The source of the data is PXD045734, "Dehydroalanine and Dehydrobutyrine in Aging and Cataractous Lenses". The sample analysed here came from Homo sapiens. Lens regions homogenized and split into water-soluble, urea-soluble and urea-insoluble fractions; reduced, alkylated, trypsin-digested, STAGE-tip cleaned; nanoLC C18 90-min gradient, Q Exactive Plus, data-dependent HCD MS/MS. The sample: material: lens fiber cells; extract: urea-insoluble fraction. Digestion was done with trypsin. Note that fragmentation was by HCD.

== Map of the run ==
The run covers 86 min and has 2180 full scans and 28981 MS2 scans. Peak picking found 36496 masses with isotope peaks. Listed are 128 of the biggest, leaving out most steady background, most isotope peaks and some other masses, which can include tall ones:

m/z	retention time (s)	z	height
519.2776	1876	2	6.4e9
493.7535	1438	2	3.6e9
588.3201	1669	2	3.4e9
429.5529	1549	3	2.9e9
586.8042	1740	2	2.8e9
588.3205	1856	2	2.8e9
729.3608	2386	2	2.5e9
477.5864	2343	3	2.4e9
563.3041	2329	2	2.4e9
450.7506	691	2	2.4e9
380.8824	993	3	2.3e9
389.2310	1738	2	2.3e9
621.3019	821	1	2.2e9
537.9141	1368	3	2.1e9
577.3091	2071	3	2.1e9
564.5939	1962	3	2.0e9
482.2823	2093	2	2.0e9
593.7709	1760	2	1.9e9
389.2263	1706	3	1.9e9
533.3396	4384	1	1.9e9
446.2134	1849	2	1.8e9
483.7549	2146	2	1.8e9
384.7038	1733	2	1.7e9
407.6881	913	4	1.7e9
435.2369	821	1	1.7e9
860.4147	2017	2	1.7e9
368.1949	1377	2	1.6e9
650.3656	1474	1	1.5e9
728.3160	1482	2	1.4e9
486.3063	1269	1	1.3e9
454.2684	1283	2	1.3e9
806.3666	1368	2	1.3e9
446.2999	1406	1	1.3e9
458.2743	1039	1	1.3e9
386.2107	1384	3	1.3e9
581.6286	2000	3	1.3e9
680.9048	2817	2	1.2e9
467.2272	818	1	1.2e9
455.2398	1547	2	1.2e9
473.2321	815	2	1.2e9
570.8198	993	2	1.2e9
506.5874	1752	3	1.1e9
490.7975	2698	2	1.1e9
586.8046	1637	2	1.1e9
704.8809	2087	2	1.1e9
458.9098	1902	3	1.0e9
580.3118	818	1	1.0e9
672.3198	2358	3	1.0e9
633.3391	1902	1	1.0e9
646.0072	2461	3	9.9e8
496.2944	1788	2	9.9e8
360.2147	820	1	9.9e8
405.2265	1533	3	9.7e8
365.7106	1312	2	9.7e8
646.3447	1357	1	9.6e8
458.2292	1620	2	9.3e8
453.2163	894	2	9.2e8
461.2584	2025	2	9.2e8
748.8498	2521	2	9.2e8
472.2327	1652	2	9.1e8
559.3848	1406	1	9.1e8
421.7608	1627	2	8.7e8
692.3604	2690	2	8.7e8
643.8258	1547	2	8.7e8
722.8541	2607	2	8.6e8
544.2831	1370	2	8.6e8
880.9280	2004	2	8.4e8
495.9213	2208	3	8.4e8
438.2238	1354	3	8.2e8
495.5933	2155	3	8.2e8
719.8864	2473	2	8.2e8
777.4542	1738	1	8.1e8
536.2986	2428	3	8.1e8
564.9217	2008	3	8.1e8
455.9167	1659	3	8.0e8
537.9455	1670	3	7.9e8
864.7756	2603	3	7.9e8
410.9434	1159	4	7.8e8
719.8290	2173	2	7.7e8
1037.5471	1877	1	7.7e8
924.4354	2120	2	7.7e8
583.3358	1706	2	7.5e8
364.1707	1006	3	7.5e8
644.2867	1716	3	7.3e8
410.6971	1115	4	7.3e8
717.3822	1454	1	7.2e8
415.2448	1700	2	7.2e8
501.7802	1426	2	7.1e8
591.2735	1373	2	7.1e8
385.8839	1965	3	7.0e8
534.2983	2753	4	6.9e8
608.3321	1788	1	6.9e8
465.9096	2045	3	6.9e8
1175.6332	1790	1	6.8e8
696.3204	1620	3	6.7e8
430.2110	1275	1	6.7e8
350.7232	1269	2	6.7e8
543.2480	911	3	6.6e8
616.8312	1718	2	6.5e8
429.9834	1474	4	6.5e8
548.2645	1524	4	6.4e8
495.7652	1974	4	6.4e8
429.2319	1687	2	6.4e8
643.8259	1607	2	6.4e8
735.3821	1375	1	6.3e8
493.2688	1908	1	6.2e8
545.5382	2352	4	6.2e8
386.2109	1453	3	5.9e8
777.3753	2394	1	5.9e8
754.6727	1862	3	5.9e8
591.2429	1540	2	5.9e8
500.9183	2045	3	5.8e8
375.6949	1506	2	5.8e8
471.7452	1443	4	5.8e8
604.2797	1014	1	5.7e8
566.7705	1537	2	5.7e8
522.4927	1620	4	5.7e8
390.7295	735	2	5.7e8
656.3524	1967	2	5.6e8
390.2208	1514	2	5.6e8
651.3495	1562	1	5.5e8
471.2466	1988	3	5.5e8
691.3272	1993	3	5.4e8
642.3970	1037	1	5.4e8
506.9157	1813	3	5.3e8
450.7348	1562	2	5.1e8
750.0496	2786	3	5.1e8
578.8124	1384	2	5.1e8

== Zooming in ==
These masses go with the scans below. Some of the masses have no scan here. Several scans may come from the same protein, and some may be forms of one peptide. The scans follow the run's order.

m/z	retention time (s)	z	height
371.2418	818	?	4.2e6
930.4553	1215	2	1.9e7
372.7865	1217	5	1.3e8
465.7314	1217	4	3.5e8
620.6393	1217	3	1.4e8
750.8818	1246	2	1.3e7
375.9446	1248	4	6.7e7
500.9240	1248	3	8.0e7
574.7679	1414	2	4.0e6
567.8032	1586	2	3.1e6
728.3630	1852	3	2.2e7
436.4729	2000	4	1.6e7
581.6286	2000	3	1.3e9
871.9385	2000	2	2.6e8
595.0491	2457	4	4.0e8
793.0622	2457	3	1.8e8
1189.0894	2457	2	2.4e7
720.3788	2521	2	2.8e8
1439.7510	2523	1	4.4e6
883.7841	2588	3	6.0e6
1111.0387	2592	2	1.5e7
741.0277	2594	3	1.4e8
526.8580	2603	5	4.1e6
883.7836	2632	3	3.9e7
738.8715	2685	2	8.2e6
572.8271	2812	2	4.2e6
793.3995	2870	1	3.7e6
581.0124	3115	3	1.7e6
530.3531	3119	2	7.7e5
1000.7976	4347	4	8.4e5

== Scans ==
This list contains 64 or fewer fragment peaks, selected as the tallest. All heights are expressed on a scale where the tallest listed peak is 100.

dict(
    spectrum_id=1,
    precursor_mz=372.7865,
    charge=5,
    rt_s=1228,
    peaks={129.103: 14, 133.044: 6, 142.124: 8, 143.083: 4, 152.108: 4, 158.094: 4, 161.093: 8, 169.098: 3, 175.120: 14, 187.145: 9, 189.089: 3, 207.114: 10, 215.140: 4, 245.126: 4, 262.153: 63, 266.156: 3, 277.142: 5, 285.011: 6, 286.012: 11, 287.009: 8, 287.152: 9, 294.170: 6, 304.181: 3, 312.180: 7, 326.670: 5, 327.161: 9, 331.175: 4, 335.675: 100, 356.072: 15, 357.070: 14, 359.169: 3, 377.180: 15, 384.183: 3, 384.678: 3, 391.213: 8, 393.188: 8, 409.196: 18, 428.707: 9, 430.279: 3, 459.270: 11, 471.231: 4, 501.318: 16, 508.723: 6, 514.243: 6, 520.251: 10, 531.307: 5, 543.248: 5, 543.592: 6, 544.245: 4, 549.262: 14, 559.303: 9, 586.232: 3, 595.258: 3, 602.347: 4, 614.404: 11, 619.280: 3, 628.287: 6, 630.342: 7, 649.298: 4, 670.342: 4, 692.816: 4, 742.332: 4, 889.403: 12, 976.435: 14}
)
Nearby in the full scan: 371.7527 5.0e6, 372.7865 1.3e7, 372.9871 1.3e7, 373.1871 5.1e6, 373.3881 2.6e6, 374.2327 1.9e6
Assigned peaks: 175.120 is y1; 262.153 is y2; 377.180 is y3; 670.342 is y5; 335.675 is y5++; 393.188 is y6++; 428.707 is y7++; 508.723 is y8++; 544.245 is y9++; 628.287 is y11++; 471.231 is y12+++; 520.251 is y13+++; 549.262 is y14+++; 215.140 is b2; 158.094 is y1-NH3; 245.126 is y2-NH3; 359.169 is y3-H2O; 326.670 is y5-H2O++; 327.161 is y5-NH3++; 384.183 is y6-H2O++; 384.678 is y6-NH3++; 619.280 is y11-H2O++; 294.170 is b5-H2O++; 187.145 is a2; 143.083 is internal AA; 161.093 is internal TS-CO; 169.098 is internal PA; 189.089 is internal TS; 304.181 is internal FR; 391.213 is internal SFR; 409.196 is internal N[+0.9840]HR; 586.232 is internal PAAC[+57.0215]AN[+0.9840]; 133.044 is immonium C(cam)
Putative peptide: LTSFRPAAC[+57.0215]AN[+0.9840]HRDSR
Match probability: 0.99

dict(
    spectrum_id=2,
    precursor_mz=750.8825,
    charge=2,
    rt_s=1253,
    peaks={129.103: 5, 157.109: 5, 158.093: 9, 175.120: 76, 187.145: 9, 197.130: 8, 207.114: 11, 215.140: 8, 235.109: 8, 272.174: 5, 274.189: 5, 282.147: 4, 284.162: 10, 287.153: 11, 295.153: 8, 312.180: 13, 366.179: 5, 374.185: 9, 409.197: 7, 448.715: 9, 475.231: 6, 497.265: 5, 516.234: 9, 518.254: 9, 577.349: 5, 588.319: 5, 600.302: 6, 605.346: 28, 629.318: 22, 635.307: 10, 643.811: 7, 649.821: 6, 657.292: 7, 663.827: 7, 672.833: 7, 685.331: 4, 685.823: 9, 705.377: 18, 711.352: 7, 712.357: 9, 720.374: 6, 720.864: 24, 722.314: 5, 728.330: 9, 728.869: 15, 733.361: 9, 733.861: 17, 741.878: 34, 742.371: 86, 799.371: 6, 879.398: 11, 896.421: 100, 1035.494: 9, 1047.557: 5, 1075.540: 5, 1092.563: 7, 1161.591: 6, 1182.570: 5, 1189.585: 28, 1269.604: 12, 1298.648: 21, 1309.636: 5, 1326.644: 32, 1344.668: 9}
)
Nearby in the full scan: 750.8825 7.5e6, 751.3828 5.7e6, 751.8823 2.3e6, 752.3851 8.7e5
Against scan 1, the neutral mass is about 359.15 Da lighter. Shared peaks include scan 1's b2 and y1. Shifted by that mass, divided by the ion's charge: scan 1's y11++ to 448.715 (y8++ here).
Assigned peaks: 175.120 is y1; 312.180 is y2; 497.265 is y4; 657.292 is y5; 728.330 is y6; 799.371 is y7; 896.421 is y8; 448.715 is y8++; 600.302 is y10++; 643.811 is y11++; 215.140 is b2; 605.346 is b5; 1075.540 is b10; 1189.585 is b11; 1326.644 is b12; 663.827 is b12++; 157.109 is y1-H2O; 158.093 is y1-NH3; 295.153 is y2-NH3; 409.197 is y3-NH3; 879.398 is y8-NH3; 1035.494 is y9-NH3; 518.254 is y9-NH3++; 1182.570 is y10-NH3; 1269.604 is y11-NH3; 635.307 is y11-NH3++; 685.331 is y12-H2O++; 685.823 is y12-NH3++; 197.130 is b2-H2O; 284.162 is b3-H2O; 588.319 is b5-NH3; 187.145 is a2; 577.349 is a5; 1161.591 is a11; 1298.648 is a12; 741.878 is precursor-H2O++; 742.371 is precursor-NH3++; 207.114 is internal SF-CO; 235.109 is internal SF
Putative peptide: LTSFRPAAC[+57.0215]ANHR
Match probability: 0.99

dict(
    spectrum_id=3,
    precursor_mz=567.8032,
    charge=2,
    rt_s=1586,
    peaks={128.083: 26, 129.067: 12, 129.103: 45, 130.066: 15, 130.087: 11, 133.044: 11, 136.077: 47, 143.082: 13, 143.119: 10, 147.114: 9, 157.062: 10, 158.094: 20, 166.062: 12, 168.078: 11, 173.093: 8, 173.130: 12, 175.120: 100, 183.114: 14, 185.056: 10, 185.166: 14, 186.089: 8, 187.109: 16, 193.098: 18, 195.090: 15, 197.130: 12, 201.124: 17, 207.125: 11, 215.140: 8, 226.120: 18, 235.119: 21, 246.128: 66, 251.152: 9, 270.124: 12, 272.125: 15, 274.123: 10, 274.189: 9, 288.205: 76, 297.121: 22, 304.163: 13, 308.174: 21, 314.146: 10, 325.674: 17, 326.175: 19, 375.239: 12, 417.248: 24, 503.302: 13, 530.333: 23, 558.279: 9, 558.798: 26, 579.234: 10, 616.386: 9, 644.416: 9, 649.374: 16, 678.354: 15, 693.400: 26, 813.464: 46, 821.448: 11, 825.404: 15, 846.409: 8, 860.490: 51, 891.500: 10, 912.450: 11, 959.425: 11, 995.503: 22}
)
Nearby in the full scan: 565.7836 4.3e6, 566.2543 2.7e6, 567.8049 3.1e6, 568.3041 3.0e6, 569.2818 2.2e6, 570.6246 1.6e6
Assigned peaks: 175.120 is y1; 304.163 is y2; 417.248 is y3; 530.333 is y4; 693.400 is y5; 186.089 is b2; 314.146 is b3; 168.078 is b2-H2O; 297.121 is b3-NH3; 158.094 is a2; 558.798 is precursor-H2O++; 136.077 is immonium Y
Putative peptide: QGQQYILER
Match probability: 0.99

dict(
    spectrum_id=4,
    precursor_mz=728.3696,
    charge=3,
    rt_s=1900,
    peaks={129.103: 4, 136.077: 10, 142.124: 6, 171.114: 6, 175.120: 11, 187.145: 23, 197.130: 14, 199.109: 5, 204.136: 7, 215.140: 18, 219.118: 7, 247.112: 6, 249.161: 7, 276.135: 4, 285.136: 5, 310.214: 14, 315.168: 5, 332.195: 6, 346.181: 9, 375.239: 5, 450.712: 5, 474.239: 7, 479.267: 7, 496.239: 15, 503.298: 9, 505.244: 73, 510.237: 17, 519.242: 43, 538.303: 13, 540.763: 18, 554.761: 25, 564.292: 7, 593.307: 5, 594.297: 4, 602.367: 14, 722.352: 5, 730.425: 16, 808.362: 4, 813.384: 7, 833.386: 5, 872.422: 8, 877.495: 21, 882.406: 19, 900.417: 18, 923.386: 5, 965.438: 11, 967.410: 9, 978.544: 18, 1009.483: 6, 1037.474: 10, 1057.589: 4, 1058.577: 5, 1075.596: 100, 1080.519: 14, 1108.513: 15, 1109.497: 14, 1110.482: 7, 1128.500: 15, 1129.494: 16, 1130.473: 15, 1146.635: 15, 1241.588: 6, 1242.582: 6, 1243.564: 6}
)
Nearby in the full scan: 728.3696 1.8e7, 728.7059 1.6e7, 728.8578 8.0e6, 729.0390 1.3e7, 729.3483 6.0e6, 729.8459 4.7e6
Assigned peaks: 175.120 is y1; 375.239 is y3; 503.298 is y4; 602.367 is y5; 730.425 is y6; 877.495 is y7; 978.544 is y8; 1075.596 is y9; 538.303 is y9++; 1146.635 is y10; 285.136 is b2; 813.384 is b6; 900.417 is b7; 450.712 is b7++; 1037.474 is b8; 519.242 is b8++; 1108.513 is b9; 554.761 is b9++; 1057.589 is y9-H2O; 1058.577 is y9-NH3; 882.406 is b7-H2O; 510.237 is b8-H2O++; 872.422 is a7; 1009.483 is a8; 1080.519 is a9; 171.114 is internal PT-CO; 199.109 is internal PT; 276.135 is internal FQ; 315.168 is internal VQS; 346.181 is internal PTF; 474.239 is internal PTFQ
Putative peptide: HFREWGSHAPTFQVQSIR
Match probability: 0.99

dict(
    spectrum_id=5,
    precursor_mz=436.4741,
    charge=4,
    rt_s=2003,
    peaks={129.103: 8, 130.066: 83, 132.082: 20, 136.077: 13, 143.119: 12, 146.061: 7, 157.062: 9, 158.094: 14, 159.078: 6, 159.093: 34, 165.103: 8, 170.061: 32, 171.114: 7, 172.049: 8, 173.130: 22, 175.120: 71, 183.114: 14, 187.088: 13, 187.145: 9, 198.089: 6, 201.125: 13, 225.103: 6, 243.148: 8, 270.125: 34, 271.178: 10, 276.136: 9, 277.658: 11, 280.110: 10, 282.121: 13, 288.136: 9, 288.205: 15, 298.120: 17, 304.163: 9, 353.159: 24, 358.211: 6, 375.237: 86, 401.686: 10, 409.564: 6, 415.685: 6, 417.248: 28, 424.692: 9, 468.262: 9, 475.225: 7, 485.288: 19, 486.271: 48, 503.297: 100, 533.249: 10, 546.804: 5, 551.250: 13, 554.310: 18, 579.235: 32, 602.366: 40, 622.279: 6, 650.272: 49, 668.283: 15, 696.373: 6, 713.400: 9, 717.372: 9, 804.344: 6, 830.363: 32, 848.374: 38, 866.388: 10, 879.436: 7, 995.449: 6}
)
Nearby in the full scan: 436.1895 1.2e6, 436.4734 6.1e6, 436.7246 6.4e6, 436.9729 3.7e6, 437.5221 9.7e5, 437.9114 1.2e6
Relative to scan 4, the neutral mass is about 440.22 Da lighter. Recurring here: scan 4's y1, y3, y4 and y5. Moved by the same mass: scan 4's b9 to 668.283 (b6 here).
Assigned peaks: 175.120 is y1; 288.205 is y2; 375.237 is y3; 503.297 is y4; 602.366 is y5; 668.283 is b6; 866.388 is b8; 158.094 is y1-NH3; 271.178 is y2-NH3; 358.211 is y3-NH3; 485.288 is y4-H2O; 486.271 is y4-NH3; 243.148 is y4-H2O++; 713.400 is y6-NH3; 298.120 is b2-H2O; 579.235 is b5-H2O; 650.272 is b6-H2O; 848.374 is b8-H2O; 424.692 is b8-H2O++; 995.449 is b9-H2O; 288.136 is a2; 173.130 is internal SI-CO; 183.114 is internal SI-H2O; 201.125 is internal SI; 276.136 is internal FQ; 282.121 is internal GSH; 353.159 is internal GSHA; 159.093 is immonium W
Putative peptide: EWGSHAPTFQVQSIR
Match probability: 0.99

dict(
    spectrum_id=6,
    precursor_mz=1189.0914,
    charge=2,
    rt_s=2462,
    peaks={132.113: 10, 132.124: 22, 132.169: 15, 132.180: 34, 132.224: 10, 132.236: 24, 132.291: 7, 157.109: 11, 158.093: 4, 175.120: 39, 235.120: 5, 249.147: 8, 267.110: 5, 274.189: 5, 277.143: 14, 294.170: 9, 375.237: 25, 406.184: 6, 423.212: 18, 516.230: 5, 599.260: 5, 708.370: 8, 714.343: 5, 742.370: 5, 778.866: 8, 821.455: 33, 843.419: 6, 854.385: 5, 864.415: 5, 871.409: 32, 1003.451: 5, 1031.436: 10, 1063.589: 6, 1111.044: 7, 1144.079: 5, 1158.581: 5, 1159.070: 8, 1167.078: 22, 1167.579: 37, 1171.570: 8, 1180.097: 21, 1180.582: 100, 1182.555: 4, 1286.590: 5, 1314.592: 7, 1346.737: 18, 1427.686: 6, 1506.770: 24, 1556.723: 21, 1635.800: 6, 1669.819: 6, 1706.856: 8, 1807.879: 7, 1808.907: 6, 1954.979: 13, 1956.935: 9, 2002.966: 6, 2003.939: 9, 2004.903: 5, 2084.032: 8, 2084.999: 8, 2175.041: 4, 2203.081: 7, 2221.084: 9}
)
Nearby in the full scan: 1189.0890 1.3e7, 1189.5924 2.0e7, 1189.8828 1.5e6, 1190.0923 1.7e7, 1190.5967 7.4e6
Assigned peaks: 175.120 is y1; 274.189 is y2; 375.237 is y3; 708.370 is y6; 821.455 is y7; 1063.589 is y9; 1346.737 is y12; 1506.770 is y13; 1635.800 is y14; 1706.856 is y15; 1807.879 is y16; 1954.979 is y17; 2084.032 is y18; 2221.084 is y19; 1111.044 is y19++; 294.170 is b2; 423.212 is b3; 742.370 is b6; 871.409 is b7; 1031.436 is b8; 1314.592 is b11; 1427.686 is b12; 714.343 is b12++; 1556.723 is b13; 778.866 is b13++; 1669.819 is b14; 2002.966 is b17; 2203.081 is b19; 157.109 is y1-H2O; 158.093 is y1-NH3; 277.143 is b2-NH3; 406.184 is b3-NH3; 854.385 is b7-NH3; 599.260 is b10-H2O++; 843.419 is a7; 1003.451 is a8; 1180.097 is precursor-H2O++; 1180.582 is precursor-NH3++; 267.110 is internal HE
Putative peptide: RHEFTAEC[+57.0215]PSVLELGFETVR
Match probability: 0.99

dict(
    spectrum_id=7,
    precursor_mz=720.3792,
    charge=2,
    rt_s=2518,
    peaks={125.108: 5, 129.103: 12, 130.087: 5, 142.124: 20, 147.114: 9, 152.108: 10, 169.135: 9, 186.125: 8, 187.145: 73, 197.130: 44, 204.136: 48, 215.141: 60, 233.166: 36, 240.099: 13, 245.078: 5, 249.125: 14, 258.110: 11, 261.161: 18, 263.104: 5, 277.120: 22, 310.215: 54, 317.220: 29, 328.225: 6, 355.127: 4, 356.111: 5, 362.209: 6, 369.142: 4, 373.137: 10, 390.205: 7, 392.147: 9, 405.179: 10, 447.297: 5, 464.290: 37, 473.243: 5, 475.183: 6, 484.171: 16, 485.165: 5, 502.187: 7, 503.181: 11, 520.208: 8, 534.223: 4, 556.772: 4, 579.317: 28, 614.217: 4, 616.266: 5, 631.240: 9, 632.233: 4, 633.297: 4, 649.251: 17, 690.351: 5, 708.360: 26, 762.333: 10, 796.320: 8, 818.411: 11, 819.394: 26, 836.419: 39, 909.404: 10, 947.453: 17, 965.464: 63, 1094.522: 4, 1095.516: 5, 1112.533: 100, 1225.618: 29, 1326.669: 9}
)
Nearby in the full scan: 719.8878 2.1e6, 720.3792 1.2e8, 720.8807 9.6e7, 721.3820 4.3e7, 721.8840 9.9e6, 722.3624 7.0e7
Assigned peaks: 147.114 is y1; 204.136 is y2; 317.220 is y3; 464.290 is y4; 579.317 is y5; 708.360 is y6; 836.419 is y7; 965.464 is y8; 1112.533 is y9; 556.772 is y9++; 1225.618 is y10; 1326.669 is y11; 215.141 is b2; 328.225 is b3; 129.103 is y1-H2O; 130.087 is y1-NH3; 186.125 is y2-H2O; 690.351 is y6-H2O; 818.411 is y7-H2O; 819.394 is y7-NH3; 947.453 is y8-H2O; 1094.522 is y9-H2O; 1095.516 is y9-NH3; 197.130 is b2-H2O; 310.215 is b3-H2O; 187.145 is a2; 233.166 is internal IF-CO; 240.099 is internal EQ-H2O; 245.078 is internal EN[+0.9840]; 249.125 is internal FE-CO; 258.110 is internal EQ; 261.161 is internal IF; 263.104 is internal N[+0.9840]F; 277.120 is internal FE; 355.127 is internal QEN[+0.9840]-H2O; 362.209 is internal TIF; 373.137 is internal QEN[+0.9840]; 390.205 is internal IFE; 392.147 is internal EN[+0.9840]F; 405.179 is internal FEQ; 520.208 is internal QEN[+0.9840]F; 534.223 is internal FEQE
Putative peptide: LTIFEQEN[+0.9840]FLGK
Match probability: 0.99

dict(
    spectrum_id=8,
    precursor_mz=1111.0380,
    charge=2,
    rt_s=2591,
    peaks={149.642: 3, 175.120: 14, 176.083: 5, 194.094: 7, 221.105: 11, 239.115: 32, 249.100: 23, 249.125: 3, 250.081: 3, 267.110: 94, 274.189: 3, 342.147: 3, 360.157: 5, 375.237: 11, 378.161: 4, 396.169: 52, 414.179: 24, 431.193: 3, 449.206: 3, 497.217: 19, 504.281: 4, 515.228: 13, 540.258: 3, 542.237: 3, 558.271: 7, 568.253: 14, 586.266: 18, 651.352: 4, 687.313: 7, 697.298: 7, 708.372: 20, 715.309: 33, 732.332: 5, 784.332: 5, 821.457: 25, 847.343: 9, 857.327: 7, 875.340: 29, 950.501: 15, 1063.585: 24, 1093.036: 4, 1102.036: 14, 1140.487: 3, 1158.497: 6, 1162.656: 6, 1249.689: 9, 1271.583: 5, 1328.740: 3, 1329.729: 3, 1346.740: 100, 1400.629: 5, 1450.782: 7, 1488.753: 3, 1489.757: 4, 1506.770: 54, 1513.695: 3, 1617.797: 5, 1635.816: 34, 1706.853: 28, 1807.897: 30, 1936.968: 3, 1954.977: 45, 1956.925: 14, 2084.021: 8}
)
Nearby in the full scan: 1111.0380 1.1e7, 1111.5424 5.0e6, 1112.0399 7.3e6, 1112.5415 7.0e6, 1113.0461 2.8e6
Against scan 6, the neutral mass is about 156.11 Da lighter. The peaks in common include that scan's y9, y12, y13, y14, y15, y16, y17 and y18. Shifted by that mass: that scan's b3 to 267.110 (b2 here), b6 to 586.266 (b5 here), b7 to 715.309 (b6 here), b8 to 875.340 (b7 here), b11 to 1158.497 (b10 here).
Assigned peaks: 175.120 is y1; 274.189 is y2; 375.237 is y3; 504.281 is y4; 651.352 is y5; 708.372 is y6; 821.457 is y7; 950.501 is y8; 1063.585 is y9; 1162.656 is y10; 1249.689 is y11; 1346.740 is y12; 1506.770 is y13; 1635.816 is y14; 1706.853 is y15; 1807.897 is y16; 1954.977 is y17; 2084.021 is y18; 267.110 is b2; 414.179 is b3; 515.228 is b4; 586.266 is b5; 715.309 is b6; 875.340 is b7; 1158.497 is b10; 1271.583 is b11; 1400.629 is b12; 1328.740 is y12-H2O; 1488.753 is y13-H2O; 1489.757 is y13-NH3; 1617.797 is y14-H2O; 1936.968 is y17-H2O; 249.100 is b2-H2O; 396.169 is b3-H2O; 497.217 is b4-H2O; 568.253 is b5-H2O; 697.298 is b6-H2O; 857.327 is b7-H2O; 1140.487 is b10-H2O; 239.115 is a2; 558.271 is a5; 687.313 is a6; 847.343 is a7; 1102.036 is precursor-H2O++; 249.125 is internal FT; 449.206 is internal EFTA
Putative peptide: HEFTAEC[+57.0215]PSVLELGFETVR
Match probability: 0.99

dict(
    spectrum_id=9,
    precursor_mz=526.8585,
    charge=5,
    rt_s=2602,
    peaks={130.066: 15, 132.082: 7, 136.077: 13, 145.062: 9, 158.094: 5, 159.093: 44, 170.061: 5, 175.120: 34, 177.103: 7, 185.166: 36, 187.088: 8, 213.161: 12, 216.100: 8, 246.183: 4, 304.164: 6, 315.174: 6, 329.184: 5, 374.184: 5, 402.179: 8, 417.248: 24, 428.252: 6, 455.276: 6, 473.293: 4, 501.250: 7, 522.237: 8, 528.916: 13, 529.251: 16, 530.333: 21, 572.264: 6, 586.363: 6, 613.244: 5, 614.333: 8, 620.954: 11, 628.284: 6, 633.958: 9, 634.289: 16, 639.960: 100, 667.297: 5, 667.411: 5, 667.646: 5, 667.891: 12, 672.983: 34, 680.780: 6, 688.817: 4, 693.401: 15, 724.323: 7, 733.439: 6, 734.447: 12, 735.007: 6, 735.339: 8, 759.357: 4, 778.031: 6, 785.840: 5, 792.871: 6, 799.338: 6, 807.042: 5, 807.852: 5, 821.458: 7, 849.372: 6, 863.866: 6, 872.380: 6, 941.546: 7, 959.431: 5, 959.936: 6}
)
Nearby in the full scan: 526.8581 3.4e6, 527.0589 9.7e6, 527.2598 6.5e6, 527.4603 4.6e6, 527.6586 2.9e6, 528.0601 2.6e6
Assigned peaks: none
Putative peptide: not identified

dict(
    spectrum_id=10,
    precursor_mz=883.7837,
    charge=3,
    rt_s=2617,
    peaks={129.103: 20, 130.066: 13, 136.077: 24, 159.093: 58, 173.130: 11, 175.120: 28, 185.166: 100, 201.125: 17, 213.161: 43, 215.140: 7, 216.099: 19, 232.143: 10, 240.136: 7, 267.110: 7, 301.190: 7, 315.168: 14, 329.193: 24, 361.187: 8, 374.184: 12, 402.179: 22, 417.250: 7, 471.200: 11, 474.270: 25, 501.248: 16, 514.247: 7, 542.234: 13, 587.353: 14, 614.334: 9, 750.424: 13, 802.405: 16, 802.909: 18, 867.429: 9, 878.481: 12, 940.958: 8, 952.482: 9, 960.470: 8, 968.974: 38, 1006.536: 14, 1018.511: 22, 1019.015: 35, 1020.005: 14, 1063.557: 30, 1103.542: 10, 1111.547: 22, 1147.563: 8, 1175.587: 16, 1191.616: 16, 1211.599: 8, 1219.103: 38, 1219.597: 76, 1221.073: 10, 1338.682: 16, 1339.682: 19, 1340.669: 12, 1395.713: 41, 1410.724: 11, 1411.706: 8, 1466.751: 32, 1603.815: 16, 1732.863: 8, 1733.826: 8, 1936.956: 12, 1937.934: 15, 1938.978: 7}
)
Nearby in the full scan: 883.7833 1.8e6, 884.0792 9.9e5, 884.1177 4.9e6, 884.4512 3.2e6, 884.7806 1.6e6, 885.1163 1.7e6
Assigned peaks: 175.120 is y1; 361.187 is y2; 474.270 is y3; 587.353 is y4; 750.424 is y5; 878.481 is y6; 1006.536 is y7; 1063.557 is y8; 1191.616 is y9; 1338.682 is y10; 1395.713 is y11; 1466.751 is y12; 1603.815 is y13; 802.405 is y13++; 1732.863 is y14; 1936.956 is y16; 968.974 is y16++; 1018.511 is y17++; 1111.547 is y18++; 1175.587 is y20++; 1219.103 is y21++; 213.161 is b2; 614.334 is b6; 960.470 is y16-NH3++; 185.166 is a2; 173.130 is internal LS-CO; 201.125 is internal LS; 216.099 is internal SGA; 267.110 is internal EH; 402.179 is internal SGAW; 471.200 is internal GFEH; 136.077 is immonium Y; 159.093 is immonium W; 802.909 is y13++ iso1; 1019.015 is y17++ iso1; 1219.597 is y21++ iso1; 1339.682 is y10 iso1
Putative peptide: VLSGAWVGFEHAGFQGQQYILE[+57.0215]R
Match probability: 0.75

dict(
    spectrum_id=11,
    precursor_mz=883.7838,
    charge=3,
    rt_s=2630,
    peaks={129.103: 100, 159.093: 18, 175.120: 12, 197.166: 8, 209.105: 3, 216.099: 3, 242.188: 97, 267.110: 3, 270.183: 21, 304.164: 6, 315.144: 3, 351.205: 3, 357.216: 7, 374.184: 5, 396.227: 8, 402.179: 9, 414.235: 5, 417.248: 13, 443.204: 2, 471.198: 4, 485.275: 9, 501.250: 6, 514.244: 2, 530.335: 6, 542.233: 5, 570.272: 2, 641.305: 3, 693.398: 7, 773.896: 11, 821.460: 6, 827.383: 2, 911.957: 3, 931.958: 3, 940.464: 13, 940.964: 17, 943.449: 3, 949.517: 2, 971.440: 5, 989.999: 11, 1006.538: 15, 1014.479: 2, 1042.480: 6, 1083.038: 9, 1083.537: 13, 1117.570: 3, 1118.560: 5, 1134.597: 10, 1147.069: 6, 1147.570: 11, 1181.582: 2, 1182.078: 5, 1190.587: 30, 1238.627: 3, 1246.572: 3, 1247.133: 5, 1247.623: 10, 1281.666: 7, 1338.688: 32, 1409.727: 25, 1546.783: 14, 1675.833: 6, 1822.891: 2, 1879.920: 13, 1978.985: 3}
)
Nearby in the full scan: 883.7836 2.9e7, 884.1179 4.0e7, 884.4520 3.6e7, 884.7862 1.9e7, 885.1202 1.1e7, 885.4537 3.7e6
Compared with scan 3, this peptide measures about 1514.74 Da heavier. Recurring here: that scan's y1, y2, y3, y4 and y5.
Assigned peaks: 175.120 is y1; 304.164 is y2; 417.248 is y3; 530.335 is y4; 693.398 is y5; 821.460 is y6; 949.517 is y7; 1006.538 is y8; 1134.597 is y9; 1281.666 is y10; 1338.688 is y11; 1409.727 is y12; 1546.783 is y13; 773.896 is y13++; 1675.833 is y14; 1822.891 is y15; 911.957 is y15++; 1879.920 is y16; 940.464 is y16++; 1978.985 is y17; 989.999 is y17++; 1083.038 is y18++; 1118.560 is y19++; 1147.069 is y20++; 1190.587 is y21++; 1247.133 is y22++; 270.183 is b2; 357.216 is b3; 414.235 is b4; 485.275 is b5; 1117.570 is y9-NH3; 931.958 is y16-NH3++; 1181.582 is y21-H2O++; 1182.078 is y21-NH3++; 396.227 is b4-H2O; 129.103 is a1; 242.188 is a2; 209.105 is internal HA; 216.099 is internal SGA; 267.110 is internal EH; 402.179 is internal SGAW; 471.198 is internal GFEH; 159.093 is immonium W; 940.964 is y16++ iso1; 1083.537 is y18++ iso1; 1147.570 is y20++ iso1
Putative peptide: [+57.0215]-VLSGAWVGFEHAGFQGQQYILER
Match probability: 0.80

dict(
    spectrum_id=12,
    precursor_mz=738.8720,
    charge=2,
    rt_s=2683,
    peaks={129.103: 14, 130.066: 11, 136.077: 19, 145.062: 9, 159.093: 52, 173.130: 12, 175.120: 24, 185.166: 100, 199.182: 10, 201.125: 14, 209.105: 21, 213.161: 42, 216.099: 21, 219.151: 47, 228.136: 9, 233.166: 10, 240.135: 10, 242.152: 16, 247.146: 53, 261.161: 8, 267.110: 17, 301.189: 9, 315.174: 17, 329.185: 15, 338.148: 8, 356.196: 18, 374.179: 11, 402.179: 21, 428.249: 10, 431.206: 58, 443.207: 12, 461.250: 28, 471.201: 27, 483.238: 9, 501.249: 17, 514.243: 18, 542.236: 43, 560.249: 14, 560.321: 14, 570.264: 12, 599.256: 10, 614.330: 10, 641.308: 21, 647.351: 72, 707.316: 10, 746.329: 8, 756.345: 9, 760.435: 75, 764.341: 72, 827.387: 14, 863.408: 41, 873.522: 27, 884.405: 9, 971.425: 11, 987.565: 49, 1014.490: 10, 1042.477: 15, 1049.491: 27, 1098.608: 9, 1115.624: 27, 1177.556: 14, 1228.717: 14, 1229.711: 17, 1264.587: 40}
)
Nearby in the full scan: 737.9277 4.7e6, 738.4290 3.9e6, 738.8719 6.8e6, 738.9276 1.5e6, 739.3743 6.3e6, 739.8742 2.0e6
Assigned peaks: 431.206 is y4; 560.249 is y5; 707.316 is y6; 764.341 is y7; 863.408 is y8; 1049.491 is y9; 1177.556 is y11; 1264.587 is y12; 213.161 is b2; 428.249 is b5; 614.330 is b6; 542.236 is y5-H2O; 746.329 is y7-H2O; 185.166 is a2; 216.099 is internal SGA; 329.185 is internal LSGA; 338.148 is internal EHA; 402.179 is internal SGAW; 471.201 is internal GFEH; 159.093 is immonium W
Putative peptide: VLSGAWVGFEHAGF
Match probability: 0.99

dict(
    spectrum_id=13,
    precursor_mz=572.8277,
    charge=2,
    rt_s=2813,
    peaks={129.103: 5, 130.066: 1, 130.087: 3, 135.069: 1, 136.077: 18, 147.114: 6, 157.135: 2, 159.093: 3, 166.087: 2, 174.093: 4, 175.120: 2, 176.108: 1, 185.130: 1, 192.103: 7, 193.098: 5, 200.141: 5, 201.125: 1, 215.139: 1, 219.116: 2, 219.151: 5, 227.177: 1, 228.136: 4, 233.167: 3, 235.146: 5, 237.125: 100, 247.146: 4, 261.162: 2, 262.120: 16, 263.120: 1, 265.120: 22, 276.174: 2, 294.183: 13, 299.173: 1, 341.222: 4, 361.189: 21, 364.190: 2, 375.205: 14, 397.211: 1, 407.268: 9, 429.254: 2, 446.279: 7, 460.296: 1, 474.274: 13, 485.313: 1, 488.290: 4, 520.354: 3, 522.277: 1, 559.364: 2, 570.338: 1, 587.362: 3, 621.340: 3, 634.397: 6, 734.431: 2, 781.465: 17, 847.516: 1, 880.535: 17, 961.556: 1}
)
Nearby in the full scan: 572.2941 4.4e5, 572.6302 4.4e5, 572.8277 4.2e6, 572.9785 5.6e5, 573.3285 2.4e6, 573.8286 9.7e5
Assigned peaks: 147.114 is y1; 294.183 is y2; 407.268 is y3; 520.354 is y4; 634.397 is y5; 781.465 is y6; 880.535 is y7; 265.120 is b2; 364.190 is b3; 129.103 is y1-H2O; 130.087 is y1-NH3; 276.174 is y2-H2O; 237.125 is a2; 200.141 is internal NI-CO; 219.151 is internal VF-CO; 227.177 is internal II; 228.136 is internal NI; 233.167 is internal IF-CO; 247.146 is internal VF; 261.162 is internal IF; 262.120 is internal FN; 341.222 is internal NII; 361.189 is internal VFN; 375.205 is internal FNI; 474.274 is internal VFNI; 488.290 is internal FNII; 136.077 is immonium Y
Putative peptide: TYVFNIIFK
Match probability: 0.99

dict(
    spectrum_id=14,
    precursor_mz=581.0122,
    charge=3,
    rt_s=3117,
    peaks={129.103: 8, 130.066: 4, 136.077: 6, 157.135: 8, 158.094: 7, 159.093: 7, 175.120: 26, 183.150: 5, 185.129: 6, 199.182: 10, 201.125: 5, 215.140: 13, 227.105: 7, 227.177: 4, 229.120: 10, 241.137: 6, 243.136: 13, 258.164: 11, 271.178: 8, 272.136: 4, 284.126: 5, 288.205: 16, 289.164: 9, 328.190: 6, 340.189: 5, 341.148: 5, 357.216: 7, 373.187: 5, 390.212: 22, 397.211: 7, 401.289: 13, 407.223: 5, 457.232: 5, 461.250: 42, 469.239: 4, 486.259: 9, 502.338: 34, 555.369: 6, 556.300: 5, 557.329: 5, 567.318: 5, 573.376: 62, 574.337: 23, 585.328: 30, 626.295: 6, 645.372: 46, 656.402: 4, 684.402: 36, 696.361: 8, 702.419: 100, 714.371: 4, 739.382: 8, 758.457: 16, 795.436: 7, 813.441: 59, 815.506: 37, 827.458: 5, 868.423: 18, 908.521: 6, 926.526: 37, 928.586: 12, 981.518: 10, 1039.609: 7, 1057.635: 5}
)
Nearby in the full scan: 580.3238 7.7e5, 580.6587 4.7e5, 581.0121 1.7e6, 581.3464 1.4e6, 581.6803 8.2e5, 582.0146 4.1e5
Assigned peaks: 175.120 is y1; 288.205 is y2; 401.289 is y3; 502.338 is y4; 573.376 is y5; 702.419 is y6; 815.506 is y7; 928.586 is y8; 1057.635 is y9; 357.216 is b3; 486.259 is b4; 585.328 is b5; 684.402 is b6; 813.441 is b7; 407.223 is b7++; 926.526 is b8; 1039.609 is b9; 158.094 is y1-NH3; 271.178 is y2-NH3; 555.369 is y5-H2O; 340.189 is b3-NH3; 567.318 is b5-H2O; 795.436 is b7-H2O; 908.521 is b8-H2O; 656.402 is a6; 199.182 is internal II-CO; 201.125 is internal EV-CO; 215.140 is internal TI; 227.177 is internal II; 229.120 is internal EV; 243.136 is internal EI; 328.190 is internal VEV; 457.232 is internal EVEV
Putative peptide: KEVEVVEIIQ[+0.9840]ATIIR
Match probability: 0.99

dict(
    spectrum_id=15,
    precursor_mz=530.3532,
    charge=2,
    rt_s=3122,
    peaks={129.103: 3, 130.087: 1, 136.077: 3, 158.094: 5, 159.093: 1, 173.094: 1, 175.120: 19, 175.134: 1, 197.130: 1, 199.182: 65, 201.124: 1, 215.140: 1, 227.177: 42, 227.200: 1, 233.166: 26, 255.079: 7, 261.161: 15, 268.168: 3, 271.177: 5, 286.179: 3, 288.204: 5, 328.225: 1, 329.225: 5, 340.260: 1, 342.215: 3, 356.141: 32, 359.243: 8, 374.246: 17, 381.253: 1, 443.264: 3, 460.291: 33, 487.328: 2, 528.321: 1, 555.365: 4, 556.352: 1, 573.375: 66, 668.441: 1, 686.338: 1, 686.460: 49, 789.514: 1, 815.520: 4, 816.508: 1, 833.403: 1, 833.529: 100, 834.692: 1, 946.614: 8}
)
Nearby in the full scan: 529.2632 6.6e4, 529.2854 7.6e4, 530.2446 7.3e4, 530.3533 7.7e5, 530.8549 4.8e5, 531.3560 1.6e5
Assigned peaks: 175.120 is y1; 288.204 is y2; 359.243 is y3; 460.291 is y4; 573.375 is y5; 686.460 is y6; 833.529 is y7; 946.614 is y8; 227.177 is b2; 374.246 is b3; 487.328 is b4; 158.094 is y1-NH3; 271.177 is y2-NH3; 342.215 is y3-NH3; 443.264 is y4-NH3; 555.365 is y5-H2O; 556.352 is y5-NH3; 815.520 is y7-H2O; 816.508 is y7-NH3; 199.182 is a2; 173.094 is internal TA; 197.130 is internal LT-H2O; 215.140 is internal LT; 233.166 is internal LF-CO; 261.161 is internal LF; 268.168 is internal LTA-H2O; 286.179 is internal LTA; 328.225 is internal LLT
Putative peptide: LLFLLTALR
Match probability: 0.99

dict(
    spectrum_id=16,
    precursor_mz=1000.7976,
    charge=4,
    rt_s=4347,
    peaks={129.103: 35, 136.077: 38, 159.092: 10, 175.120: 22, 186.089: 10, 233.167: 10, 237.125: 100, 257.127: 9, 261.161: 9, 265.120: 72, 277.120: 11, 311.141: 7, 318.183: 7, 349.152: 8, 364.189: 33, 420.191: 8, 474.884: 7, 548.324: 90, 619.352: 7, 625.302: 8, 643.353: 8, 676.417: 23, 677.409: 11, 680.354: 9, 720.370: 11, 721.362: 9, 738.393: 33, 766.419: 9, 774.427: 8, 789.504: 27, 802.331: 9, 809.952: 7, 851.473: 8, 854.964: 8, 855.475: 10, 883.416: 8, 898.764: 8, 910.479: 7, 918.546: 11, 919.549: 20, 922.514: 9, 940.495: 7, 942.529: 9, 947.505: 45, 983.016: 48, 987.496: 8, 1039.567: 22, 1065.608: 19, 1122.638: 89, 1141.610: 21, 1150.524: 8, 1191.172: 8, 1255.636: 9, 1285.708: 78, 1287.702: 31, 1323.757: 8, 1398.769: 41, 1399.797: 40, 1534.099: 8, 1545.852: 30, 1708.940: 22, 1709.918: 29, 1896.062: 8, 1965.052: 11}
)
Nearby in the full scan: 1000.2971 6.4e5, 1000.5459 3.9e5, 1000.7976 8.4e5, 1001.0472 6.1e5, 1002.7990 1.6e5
Assigned peaks: 175.120 is y1; 548.324 is y4; 676.417 is y5; 789.504 is y6; 918.546 is y7; 1065.608 is y8; 1122.638 is y9; 1285.708 is y10; 643.353 is y10++; 1545.852 is y12; 854.964 is y13++; 947.505 is y15++; 1965.052 is y16; 983.016 is y16++; 1039.567 is y17++; 1141.610 is y19++; 265.120 is b2; 364.189 is b3; 625.302 is b5; 738.393 is b6; 851.473 is b7; 910.479 is y14-NH3++; 720.370 is b6-H2O; 721.362 is b6-NH3; 1323.757 is b11-NH3; 237.125 is a2; 186.089 is internal GQ; 233.167 is internal IF-CO; 257.127 is internal AGQ; 261.161 is internal IF; 277.120 is internal FE; 311.141 is internal YF; 318.183 is internal GFI; 349.152 is internal GQY; 420.191 is internal AGQY; 136.077 is immonium Y; 919.549 is y7 iso1
Putative peptide: TYVFNIIFKTLFEVGFIAGQYFLYGFELKPLYR picked at isotope +3
Match probability: 0.99

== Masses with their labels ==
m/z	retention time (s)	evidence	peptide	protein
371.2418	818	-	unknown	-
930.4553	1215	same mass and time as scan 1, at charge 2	LTSFRPAAC[+57.0215]AN[+0.9840]HRDSR	CRYBA4
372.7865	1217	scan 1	LTSFRPAAC[+57.0215]AN[+0.9840]HRDSR	CRYBA4
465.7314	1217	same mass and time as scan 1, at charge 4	LTSFRPAAC[+57.0215]AN[+0.9840]HRDSR	CRYBA4
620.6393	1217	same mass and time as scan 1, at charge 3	LTSFRPAAC[+57.0215]AN[+0.9840]HRDSR	CRYBA4
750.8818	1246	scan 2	LTSFRPAAC[+57.0215]ANHR	CRYBA4
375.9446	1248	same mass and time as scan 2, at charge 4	LTSFRPAAC[+57.0215]ANHR	CRYBA4
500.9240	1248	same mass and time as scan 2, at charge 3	LTSFRPAAC[+57.0215]ANHR	CRYBA4
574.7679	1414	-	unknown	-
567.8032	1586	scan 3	QGQQYILER	CRYBA4
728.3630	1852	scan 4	HFREWGSHAPTFQVQSIR	CRYBA4
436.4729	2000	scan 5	EWGSHAPTFQVQSIR	CRYBA4
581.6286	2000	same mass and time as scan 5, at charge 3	EWGSHAPTFQVQSIR	CRYBA4
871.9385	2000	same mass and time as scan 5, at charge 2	EWGSHAPTFQVQSIR	CRYBA4
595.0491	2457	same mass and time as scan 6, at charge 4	RHEFTAEC[+57.0215]PSVLELGFETVR	CRYBA4
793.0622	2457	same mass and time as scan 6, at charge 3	RHEFTAEC[+57.0215]PSVLELGFETVR	CRYBA4
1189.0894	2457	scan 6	RHEFTAEC[+57.0215]PSVLELGFETVR	CRYBA4
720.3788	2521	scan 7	LTIFEQEN[+0.9840]FLGK	CRYBA4
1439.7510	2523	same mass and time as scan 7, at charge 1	LTIFEQEN[+0.9840]FLGK	CRYBA4
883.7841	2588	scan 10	VLSGAWVGFEHAGFQGQQYILE[+57.0215]R (uncertain)	CRYBA4, if the peptide is right
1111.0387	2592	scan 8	HEFTAEC[+57.0215]PSVLELGFETVR	CRYBA4
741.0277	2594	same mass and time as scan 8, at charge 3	HEFTAEC[+57.0215]PSVLELGFETVR	CRYBA4
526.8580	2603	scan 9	unknown	-
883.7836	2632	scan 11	[+57.0215]-VLSGAWVGFEHAGFQGQQYILER (uncertain)	CRYBA4, if the peptide is right
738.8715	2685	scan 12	VLSGAWVGFEHAGF	CRYBA4
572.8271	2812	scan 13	TYVFNIIFK	GJA3
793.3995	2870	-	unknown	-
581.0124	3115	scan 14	KEVEVVEIIQ[+0.9840]ATIIR	MVP
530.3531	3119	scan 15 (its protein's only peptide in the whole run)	LLFLLTALR	RIC8A (rests on one peptide)
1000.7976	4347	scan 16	TYVFNIIFKTLFEVGFIAGQYFLYGFELKPLYR picked at isotope +3	GJA3

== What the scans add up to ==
- Scans 1, 2, 3, 4, 5, 6, 7, 8 and 12: 9 peptides of Beta-crystallin A4 (CRYBA4, P53673). These scans cover residues 26-45, 49-71, 91-118 and 175-192 of its 196 residues. Scans 10 and 11 may belong here too.
- Scans 13 and 16: 2 peptides of Gap junction alpha-3 protein (GJA3, Q9Y6H8). These scans cover residues 148-180 of its 435 residues.